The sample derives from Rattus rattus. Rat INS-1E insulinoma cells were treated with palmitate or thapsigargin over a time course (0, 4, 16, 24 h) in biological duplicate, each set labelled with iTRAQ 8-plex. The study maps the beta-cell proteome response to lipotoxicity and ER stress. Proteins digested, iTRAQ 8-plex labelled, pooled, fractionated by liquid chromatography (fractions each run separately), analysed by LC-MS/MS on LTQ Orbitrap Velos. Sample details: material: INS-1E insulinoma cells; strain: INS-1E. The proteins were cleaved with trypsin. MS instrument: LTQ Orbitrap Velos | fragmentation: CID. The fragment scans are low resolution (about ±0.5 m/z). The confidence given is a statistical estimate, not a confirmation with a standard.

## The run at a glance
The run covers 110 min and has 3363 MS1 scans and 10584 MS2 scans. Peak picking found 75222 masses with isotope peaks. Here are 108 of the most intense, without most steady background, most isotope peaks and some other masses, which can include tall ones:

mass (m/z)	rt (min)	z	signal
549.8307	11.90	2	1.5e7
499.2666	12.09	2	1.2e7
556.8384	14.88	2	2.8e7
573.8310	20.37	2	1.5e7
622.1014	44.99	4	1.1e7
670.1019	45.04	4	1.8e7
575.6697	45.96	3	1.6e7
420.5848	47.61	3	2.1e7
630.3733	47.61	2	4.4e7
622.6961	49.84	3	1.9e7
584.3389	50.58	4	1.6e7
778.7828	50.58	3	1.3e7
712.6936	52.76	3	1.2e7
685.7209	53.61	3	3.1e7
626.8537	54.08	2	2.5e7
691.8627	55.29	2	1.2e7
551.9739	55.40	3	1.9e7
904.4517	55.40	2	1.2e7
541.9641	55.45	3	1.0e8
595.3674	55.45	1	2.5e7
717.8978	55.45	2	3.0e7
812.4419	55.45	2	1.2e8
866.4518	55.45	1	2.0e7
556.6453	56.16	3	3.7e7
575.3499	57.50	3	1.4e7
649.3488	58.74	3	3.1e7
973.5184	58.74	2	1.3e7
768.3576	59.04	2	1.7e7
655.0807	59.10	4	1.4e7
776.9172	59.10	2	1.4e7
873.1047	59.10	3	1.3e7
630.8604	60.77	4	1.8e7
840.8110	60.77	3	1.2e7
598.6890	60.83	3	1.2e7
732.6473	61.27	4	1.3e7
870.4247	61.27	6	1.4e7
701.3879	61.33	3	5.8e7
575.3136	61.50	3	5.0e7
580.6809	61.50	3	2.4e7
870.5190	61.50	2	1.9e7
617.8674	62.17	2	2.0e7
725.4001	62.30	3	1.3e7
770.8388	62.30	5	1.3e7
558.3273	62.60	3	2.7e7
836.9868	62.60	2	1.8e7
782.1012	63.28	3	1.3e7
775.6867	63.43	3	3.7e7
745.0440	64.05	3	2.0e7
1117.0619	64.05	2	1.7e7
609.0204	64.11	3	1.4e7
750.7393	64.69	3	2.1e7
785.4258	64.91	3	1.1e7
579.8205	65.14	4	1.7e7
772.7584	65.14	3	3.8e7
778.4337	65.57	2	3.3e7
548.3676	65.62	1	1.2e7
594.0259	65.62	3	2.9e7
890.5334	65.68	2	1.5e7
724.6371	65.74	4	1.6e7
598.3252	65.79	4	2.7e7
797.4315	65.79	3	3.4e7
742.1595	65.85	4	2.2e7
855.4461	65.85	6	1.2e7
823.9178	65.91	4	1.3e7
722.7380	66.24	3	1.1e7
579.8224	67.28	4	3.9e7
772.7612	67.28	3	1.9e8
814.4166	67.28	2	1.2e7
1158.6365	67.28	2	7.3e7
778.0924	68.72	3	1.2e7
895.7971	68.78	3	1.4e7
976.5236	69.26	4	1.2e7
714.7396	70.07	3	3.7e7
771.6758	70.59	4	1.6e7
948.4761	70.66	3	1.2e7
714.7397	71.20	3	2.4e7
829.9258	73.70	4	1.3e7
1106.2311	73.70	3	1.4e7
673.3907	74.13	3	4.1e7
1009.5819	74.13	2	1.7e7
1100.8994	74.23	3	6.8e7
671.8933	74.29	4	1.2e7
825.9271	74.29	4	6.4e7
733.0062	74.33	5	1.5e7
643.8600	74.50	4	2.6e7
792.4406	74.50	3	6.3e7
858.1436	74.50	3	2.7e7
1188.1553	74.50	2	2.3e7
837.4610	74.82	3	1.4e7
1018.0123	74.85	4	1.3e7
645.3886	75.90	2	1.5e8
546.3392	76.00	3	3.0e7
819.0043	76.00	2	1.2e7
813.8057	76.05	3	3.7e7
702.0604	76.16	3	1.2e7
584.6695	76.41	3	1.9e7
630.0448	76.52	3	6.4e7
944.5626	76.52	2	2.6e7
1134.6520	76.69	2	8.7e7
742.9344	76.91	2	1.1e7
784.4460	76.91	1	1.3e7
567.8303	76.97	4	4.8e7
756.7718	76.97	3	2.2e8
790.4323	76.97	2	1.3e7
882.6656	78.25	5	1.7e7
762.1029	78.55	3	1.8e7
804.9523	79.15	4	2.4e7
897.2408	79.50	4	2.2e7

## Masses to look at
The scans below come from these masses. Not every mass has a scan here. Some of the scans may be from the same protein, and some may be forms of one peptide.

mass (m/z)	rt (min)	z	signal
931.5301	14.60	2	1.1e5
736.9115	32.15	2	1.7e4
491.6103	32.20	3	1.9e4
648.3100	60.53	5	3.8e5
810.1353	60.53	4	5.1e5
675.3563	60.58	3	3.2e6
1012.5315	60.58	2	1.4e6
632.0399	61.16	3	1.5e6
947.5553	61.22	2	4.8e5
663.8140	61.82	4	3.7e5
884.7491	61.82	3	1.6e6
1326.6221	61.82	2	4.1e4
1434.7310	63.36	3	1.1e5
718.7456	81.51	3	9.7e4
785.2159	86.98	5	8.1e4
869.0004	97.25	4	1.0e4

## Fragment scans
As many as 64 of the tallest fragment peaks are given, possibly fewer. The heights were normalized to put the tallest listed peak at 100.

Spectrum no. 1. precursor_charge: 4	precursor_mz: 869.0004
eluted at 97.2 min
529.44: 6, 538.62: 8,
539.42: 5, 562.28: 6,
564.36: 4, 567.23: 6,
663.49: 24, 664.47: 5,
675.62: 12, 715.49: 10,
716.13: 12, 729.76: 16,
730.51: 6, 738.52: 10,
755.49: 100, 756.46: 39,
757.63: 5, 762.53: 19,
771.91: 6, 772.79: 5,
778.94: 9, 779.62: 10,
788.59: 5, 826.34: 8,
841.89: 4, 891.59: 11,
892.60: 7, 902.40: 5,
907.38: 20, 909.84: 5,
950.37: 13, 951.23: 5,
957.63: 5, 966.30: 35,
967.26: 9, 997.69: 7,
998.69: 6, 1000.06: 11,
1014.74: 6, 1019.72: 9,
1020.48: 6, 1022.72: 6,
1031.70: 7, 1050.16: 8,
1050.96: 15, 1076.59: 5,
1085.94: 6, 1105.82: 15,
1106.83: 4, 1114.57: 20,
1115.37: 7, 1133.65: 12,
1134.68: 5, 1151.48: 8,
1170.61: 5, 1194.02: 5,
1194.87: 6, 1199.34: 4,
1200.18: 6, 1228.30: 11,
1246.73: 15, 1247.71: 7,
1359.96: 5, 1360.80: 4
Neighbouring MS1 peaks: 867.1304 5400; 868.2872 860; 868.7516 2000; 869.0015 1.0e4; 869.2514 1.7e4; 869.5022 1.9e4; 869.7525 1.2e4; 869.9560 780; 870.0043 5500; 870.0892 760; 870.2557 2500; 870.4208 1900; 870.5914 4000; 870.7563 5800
Best candidate: (itraq8)-STAVVEQGGIQTVDQLIK(itraq8)ELPELLQR 0.99
Peak annotations: 529.44 -> y4; 564.36 -> b3; 663.49 -> b4; 664.47 -> b4 13C; 715.49 -> y9++; 738.52 -> y6-NH3 or b12++; 755.49 -> y6; 756.46 -> y6 13C; 762.53 -> b5; 778.94 -> b13-H2O++; 891.59 -> b6; 950.37 -> y13++; 966.30 -> b16++; 997.69 -> y8; 998.69 -> y8 13C; 1000.06 -> y14++; 1019.72 -> b7; 1022.72 -> b17++; 1050.16 -> y15++; 1076.59 -> b8; 1114.57 -> y16++; 1133.65 -> b9; 1134.68 -> b9 13C; 1199.34 -> y18++; 1246.73 -> b10; 1247.71 -> b10 13C; 1359.96 -> b20++

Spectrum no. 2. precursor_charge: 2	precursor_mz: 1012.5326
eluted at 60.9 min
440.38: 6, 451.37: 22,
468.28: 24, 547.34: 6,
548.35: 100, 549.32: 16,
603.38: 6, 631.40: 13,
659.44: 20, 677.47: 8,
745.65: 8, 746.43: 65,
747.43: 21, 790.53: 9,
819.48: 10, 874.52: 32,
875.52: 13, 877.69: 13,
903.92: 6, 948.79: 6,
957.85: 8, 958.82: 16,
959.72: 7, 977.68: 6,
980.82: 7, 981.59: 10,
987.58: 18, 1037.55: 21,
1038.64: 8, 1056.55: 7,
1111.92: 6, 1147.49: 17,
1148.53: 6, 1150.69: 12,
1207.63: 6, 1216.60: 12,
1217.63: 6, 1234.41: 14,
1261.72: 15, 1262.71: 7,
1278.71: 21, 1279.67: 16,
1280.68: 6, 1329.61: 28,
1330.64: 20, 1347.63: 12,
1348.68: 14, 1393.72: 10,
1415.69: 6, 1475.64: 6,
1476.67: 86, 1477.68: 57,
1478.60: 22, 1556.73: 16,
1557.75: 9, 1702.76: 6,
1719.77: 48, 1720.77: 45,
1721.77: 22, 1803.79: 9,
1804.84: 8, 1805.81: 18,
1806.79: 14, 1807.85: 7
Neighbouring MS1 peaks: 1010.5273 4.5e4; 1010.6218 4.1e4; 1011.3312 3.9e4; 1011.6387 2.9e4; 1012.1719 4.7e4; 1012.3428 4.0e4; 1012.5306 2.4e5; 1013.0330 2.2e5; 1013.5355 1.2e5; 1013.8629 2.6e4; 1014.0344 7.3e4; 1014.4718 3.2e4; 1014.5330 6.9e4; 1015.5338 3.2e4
Best candidate: (itraq8)-YYDQIC(cam)SIEPK(itraq8) 0.99
Peak annotations: 440.38 -> a1; 451.37 -> y1; 468.28 -> b1; 548.35 -> y2; 549.32 -> y2 13C; 603.38 -> a2; 631.40 -> b2; 659.44 -> y3-H2O; 677.47 -> y3; 746.43 -> b3; 747.43 -> b3 13C; 790.53 -> y4; 874.52 -> b4; 875.52 -> b4 13C; 877.69 -> y5; 987.58 -> b5; 1037.55 -> y6; 1038.64 -> y6 13C; 1147.49 -> b6; 1148.53 -> b6 13C; 1150.69 -> y7; 1216.60 -> b7-H2O; 1234.41 -> b7; 1261.72 -> y8-NH3; 1262.71 -> y8-NH3 13C; 1278.71 -> y8; 1279.67 -> y8 13C; 1329.61 -> b8-H2O; 1347.63 -> b8; 1393.72 -> y9; 1476.67 -> b9; 1477.68 -> b9 13C; 1556.73 -> y10 or b10-NH3

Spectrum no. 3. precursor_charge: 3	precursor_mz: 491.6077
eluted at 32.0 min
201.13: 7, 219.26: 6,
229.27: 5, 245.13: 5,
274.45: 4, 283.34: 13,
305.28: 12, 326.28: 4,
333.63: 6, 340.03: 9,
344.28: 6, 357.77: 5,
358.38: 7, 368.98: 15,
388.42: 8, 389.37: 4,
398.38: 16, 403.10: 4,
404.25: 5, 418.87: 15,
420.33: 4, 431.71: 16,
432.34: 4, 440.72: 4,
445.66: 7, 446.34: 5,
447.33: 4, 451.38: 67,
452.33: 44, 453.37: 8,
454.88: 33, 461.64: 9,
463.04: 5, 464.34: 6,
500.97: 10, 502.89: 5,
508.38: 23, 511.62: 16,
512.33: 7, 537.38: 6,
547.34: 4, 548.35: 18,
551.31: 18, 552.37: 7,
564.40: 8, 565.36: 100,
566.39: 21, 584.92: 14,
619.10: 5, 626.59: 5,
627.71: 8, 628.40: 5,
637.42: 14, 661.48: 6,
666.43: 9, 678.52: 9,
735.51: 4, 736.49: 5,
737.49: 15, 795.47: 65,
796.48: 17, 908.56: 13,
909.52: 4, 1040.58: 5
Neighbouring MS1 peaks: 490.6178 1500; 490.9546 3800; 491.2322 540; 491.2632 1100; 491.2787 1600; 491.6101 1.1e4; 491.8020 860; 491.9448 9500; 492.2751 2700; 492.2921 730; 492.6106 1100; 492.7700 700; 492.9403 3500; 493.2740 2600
Best candidate: (itraq8)-M(ox)VDELNK(itraq8) 0.90
Peak annotations: 283.34 -> y2++; 340.03 -> y3++; 398.38 -> b4++; 404.25 -> y4++; 451.38 -> y1; 454.88 -> b5++; 461.64 -> y5++; 511.62 -> y6++; 548.35 -> y2-NH3; 551.31 -> b2; 552.37 -> b2 13C; 565.36 -> y2; 566.39 -> y2 13C; 661.48 -> y3-NH3; 666.43 -> b3; 678.52 -> y3; 795.47 -> b4; 796.48 -> b4 13C; 908.56 -> b5; 909.52 -> b5 13C

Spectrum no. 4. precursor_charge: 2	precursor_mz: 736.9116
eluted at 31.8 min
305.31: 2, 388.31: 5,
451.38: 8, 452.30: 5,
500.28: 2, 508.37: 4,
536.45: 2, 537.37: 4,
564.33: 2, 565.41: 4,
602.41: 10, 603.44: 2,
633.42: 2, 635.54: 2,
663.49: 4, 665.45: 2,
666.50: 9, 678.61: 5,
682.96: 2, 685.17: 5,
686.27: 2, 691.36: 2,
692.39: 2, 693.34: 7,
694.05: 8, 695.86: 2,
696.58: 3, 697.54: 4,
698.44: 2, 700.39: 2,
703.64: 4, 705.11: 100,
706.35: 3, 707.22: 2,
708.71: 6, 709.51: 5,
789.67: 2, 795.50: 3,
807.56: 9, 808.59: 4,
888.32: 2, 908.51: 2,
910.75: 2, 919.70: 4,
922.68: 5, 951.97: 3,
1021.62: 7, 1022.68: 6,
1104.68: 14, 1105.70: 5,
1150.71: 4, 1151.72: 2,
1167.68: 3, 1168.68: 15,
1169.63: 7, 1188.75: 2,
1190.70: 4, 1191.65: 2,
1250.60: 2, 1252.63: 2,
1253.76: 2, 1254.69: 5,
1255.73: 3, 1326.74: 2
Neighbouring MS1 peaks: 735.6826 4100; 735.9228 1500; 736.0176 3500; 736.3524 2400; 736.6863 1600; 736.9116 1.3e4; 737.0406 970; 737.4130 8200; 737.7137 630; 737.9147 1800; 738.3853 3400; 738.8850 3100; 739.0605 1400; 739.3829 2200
Same neutral mass as scan 3, in a different charge state and at about the same time. Shared peaks include that scan's b3, b4, b5, y1, y2 and y3.
Best candidate: (itraq8)-M(ox)VDELNK(itraq8) 0.90
Peak annotations: 451.38 -> y1; 565.41 -> y2; 666.50 -> b3; 678.61 -> y3; 789.67 -> y4-H2O; 795.50 -> b4; 807.56 -> y4; 808.59 -> y4 13C; 908.51 -> b5; 922.68 -> y5; 1021.62 -> y6

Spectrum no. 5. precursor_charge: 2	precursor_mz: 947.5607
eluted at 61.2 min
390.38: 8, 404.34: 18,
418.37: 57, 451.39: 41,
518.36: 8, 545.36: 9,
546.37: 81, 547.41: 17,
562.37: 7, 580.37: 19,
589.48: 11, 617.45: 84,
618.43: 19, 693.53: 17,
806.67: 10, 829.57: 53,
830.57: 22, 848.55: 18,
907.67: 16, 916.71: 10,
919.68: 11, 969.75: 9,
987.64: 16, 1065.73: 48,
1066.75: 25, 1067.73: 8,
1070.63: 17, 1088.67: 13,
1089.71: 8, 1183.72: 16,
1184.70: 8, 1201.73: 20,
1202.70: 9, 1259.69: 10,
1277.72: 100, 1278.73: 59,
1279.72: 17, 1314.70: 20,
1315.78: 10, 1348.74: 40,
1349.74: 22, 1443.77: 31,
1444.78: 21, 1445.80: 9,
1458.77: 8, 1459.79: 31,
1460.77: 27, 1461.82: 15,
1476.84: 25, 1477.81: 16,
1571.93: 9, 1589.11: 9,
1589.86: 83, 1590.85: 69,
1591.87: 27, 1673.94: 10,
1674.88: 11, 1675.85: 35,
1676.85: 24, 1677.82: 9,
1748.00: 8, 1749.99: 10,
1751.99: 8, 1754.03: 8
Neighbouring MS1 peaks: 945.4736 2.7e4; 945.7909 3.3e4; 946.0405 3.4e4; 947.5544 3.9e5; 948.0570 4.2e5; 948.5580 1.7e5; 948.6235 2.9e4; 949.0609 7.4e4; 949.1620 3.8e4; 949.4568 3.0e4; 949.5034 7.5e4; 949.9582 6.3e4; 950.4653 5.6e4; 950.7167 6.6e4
Best candidate: (itraq8)-LQAPDSATLLEK(itraq8) 0.99
Peak annotations: 390.38 -> a1; 418.37 -> b1; 451.39 -> y1; 518.36 -> a2; 546.37 -> b2; 547.41 -> b2 13C; 562.37 -> y2-H2O; 580.37 -> y2; 589.48 -> a3; 617.45 -> b3; 618.43 -> b3 13C; 693.53 -> y3; 806.67 -> y4; 829.57 -> b5; 830.57 -> b5 13C; 907.67 -> y5; 987.64 -> b7; 1065.73 -> y7; 1066.75 -> y7 13C; 1070.63 -> b8-H2O; 1088.67 -> b8; 1089.71 -> b8 13C; 1183.72 -> b9-H2O; 1201.73 -> b9; 1202.70 -> b9 13C; 1259.69 -> y9-H2O; 1277.72 -> y9; 1278.73 -> y9 13C; 1314.70 -> b10; 1315.78 -> b10 13C; 1348.74 -> y10; 1349.74 -> y10 13C; 1443.77 -> b11; 1444.78 -> b11 13C; 1458.77 -> y11-H2O; 1459.79 -> y11-NH3; 1460.77 -> y11-NH3 13C; 1476.84 -> y11; 1477.81 -> y11 13C

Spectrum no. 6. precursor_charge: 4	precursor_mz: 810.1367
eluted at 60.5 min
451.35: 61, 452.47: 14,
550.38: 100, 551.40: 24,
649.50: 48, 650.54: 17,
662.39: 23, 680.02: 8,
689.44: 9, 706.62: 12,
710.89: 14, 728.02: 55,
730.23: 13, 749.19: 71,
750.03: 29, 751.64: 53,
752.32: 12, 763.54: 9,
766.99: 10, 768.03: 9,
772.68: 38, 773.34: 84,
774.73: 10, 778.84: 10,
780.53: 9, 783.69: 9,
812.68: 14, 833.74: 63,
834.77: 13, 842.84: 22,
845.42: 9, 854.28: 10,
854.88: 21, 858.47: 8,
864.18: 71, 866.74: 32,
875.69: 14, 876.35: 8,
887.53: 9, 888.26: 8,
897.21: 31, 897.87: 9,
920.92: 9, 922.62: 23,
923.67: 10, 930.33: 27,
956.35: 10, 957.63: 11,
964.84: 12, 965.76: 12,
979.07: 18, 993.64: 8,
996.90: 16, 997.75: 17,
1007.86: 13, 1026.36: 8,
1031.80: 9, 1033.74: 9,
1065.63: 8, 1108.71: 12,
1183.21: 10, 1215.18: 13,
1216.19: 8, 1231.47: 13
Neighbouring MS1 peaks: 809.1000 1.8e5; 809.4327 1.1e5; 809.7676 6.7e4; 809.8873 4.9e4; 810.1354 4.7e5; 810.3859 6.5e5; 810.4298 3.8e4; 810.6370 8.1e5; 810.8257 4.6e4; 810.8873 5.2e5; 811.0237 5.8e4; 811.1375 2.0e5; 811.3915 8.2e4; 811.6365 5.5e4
Best candidate: (itraq8)-GANDFM(ox)C(cam)DEM(ox)ERSLHDALC(cam)VVK(itraq8) 0.99
Peak annotations: 451.35 -> y1; 452.47 -> y1 13C; 550.38 -> y2; 551.40 -> y2 13C; 649.50 -> y3; 650.54 -> y3 13C; 662.39 -> b4; 680.02 -> y9++; 749.19 -> b16+++; 772.68 -> b17+++; 864.18 -> b19+++; 897.21 -> b12++; 922.62 -> y5; 923.67 -> y5 13C; 993.64 -> y6; 996.90 -> b14++; 1065.63 -> b15++; 1108.71 -> y7; 1215.18 -> b18++ or y17++; 1231.47 -> b8

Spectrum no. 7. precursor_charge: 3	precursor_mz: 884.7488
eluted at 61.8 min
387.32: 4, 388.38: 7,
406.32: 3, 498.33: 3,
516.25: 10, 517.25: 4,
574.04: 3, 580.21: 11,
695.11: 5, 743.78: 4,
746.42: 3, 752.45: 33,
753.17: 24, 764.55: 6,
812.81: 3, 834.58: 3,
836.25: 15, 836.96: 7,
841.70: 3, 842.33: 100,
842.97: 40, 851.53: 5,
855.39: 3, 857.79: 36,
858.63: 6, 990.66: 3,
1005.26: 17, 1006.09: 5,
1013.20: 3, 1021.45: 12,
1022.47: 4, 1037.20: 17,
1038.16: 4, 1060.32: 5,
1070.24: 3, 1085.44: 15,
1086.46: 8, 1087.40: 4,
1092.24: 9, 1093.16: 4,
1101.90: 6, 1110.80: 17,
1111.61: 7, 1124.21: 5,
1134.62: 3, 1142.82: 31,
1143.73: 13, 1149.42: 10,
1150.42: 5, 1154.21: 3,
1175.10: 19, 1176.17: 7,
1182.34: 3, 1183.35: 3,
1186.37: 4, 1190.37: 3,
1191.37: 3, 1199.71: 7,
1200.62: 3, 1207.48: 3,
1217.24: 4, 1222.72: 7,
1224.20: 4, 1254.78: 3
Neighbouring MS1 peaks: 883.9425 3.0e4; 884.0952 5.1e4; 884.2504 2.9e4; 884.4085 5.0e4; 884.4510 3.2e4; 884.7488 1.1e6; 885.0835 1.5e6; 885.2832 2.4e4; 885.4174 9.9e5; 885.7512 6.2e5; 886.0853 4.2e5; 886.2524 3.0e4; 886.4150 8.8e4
Best candidate: (itraq8)-TSASIILRGANDFM(ox)C(cam)DEM(ox)ER 0.99
Peak annotations: 406.32 -> b1; 580.21 -> y4; 746.42 -> b5-H2O; 752.45 -> b12++; 764.55 -> b5; 855.39 -> y6; 990.66 -> b7; 1037.20 -> b16++; 1124.21 -> y19++; 1149.42 -> y8; 1150.42 -> y8 13C; 1175.10 -> b18++

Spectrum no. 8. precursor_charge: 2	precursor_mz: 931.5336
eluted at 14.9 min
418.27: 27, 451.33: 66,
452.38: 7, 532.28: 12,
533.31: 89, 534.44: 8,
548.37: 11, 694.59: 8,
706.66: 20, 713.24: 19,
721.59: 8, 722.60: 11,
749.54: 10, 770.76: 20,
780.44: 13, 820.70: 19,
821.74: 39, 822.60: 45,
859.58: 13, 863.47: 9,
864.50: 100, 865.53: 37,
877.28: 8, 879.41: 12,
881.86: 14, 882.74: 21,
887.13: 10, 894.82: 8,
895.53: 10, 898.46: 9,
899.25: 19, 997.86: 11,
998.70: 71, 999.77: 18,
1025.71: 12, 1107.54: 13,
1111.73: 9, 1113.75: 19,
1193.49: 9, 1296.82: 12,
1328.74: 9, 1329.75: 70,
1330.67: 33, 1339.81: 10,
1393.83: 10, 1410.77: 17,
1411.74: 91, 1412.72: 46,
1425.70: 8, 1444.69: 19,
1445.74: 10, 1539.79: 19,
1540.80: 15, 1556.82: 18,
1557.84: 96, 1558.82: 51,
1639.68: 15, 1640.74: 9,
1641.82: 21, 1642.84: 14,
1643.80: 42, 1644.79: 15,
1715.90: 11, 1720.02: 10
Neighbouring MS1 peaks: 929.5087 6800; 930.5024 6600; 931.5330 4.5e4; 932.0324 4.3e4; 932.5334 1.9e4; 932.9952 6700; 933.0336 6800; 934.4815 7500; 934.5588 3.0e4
Best candidate: (itraq8)-LDSEDK(itraq8)DK(itraq8) 0.98
Peak annotations: 418.27 -> b1; 451.33 -> y1; 452.38 -> y1 13C; 533.31 -> b2; 534.44 -> b2 13C; 548.37 -> y2-H2O or y4-H2O++; 749.54 -> b4; 864.50 -> b5; 865.53 -> b5 13C; 998.70 -> y3; 999.77 -> y3 13C; 1113.75 -> y4; 1296.82 -> b6; 1329.75 -> y6; 1330.67 -> y6 13C; 1393.83 -> b7-H2O; 1411.74 -> b7; 1412.72 -> b7 13C; 1444.69 -> y7; 1445.74 -> y7 13C

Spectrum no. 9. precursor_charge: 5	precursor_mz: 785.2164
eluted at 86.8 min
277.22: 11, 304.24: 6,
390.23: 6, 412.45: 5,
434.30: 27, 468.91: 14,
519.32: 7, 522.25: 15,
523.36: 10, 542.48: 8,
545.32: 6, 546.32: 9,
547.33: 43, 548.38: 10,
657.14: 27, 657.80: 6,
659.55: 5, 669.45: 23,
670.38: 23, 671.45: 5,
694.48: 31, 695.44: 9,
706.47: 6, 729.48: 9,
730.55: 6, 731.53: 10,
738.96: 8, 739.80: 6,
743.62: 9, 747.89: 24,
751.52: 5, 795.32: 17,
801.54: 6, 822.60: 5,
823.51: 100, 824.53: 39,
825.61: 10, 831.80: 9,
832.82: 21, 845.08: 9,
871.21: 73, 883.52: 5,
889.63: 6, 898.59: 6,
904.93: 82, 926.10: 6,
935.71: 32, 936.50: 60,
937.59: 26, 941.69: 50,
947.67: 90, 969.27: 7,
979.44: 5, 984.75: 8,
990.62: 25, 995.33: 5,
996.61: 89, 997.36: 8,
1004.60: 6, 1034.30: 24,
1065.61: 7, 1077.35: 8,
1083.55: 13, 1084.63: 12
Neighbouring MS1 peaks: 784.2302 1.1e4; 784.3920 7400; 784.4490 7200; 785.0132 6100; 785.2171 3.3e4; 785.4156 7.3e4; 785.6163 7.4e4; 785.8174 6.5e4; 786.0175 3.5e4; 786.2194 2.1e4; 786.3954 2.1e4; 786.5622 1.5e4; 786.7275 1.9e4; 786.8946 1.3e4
Best candidate: (itraq8)-EIFELM(ox)QTDLEM(ox)VTEDLAQK(itraq8)VNRPYLR 0.99
Peak annotations: 434.30 -> b1; 468.91 -> b5++; 519.32 -> a2; 547.33 -> b2; 548.38 -> y4; 694.48 -> b3; 695.44 -> b3 13C; 801.54 -> y6-NH3; 823.51 -> b4; 824.53 -> b4 13C; 832.82 -> y18+++; 871.21 -> y19+++; 904.93 -> y20+++; 936.50 -> b5; 937.59 -> b5 13C; 996.61 -> y22+++; 1065.61 -> b6-H2O; 1083.55 -> b6; 1084.63 -> b6 13C

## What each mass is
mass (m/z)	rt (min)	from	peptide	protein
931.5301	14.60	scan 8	(itraq8)-LDSEDK(itraq8)DK(itraq8)	Eef2
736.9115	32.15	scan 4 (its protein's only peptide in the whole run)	(itraq8)-M(ox)VDELNK(itraq8)	Rai14 (rests on one peptide)
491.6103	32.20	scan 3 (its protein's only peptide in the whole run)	(itraq8)-M(ox)VDELNK(itraq8)	Rai14 (rests on one peptide)
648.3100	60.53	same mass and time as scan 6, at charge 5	(itraq8)-GANDFM(ox)C(cam)DEM(ox)ERSLHDALC(cam)VVK(itraq8)	Tcp1
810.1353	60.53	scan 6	(itraq8)-GANDFM(ox)C(cam)DEM(ox)ERSLHDALC(cam)VVK(itraq8)	Tcp1
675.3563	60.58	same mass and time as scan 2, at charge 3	(itraq8)-YYDQIC(cam)SIEPK(itraq8)	Pdcd6ip
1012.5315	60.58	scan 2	(itraq8)-YYDQIC(cam)SIEPK(itraq8)	Pdcd6ip
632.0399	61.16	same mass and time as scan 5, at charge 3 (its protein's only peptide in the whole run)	(itraq8)-LQAPDSATLLEK(itraq8)	Phf23 (rests on one peptide)
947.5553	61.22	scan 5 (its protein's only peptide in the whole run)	(itraq8)-LQAPDSATLLEK(itraq8)	Phf23 (rests on one peptide)
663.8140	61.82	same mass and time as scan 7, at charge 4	(itraq8)-TSASIILRGANDFM(ox)C(cam)DEM(ox)ER	Tcp1
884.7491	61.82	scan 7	(itraq8)-TSASIILRGANDFM(ox)C(cam)DEM(ox)ER	Tcp1
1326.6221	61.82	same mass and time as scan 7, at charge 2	(itraq8)-TSASIILRGANDFM(ox)C(cam)DEM(ox)ER	Tcp1
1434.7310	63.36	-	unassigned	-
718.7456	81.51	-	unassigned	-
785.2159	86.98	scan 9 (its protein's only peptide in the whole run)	(itraq8)-EIFELM(ox)QTDLEM(ox)VTEDLAQK(itraq8)VNRPYLR	Ankib1 (rests on one peptide)
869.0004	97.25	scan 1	(itraq8)-STAVVEQGGIQTVDQLIK(itraq8)ELPELLQR	Pdcd6ip

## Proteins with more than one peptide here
- Scans 1 and 2: 2 peptides of Programmed cell death 6-interacting protein (Pdcd6ip, Q9QZA2, Rattus norvegicus). These scans cover residues 71-81 and 426-451 of its 873 residues.
- Scans 6 and 7: 2 peptides of T-complex protein 1 subunit alpha (Tcp1, P28480, Rattus norvegicus). These scans cover residues 371-400 of its 556 residues.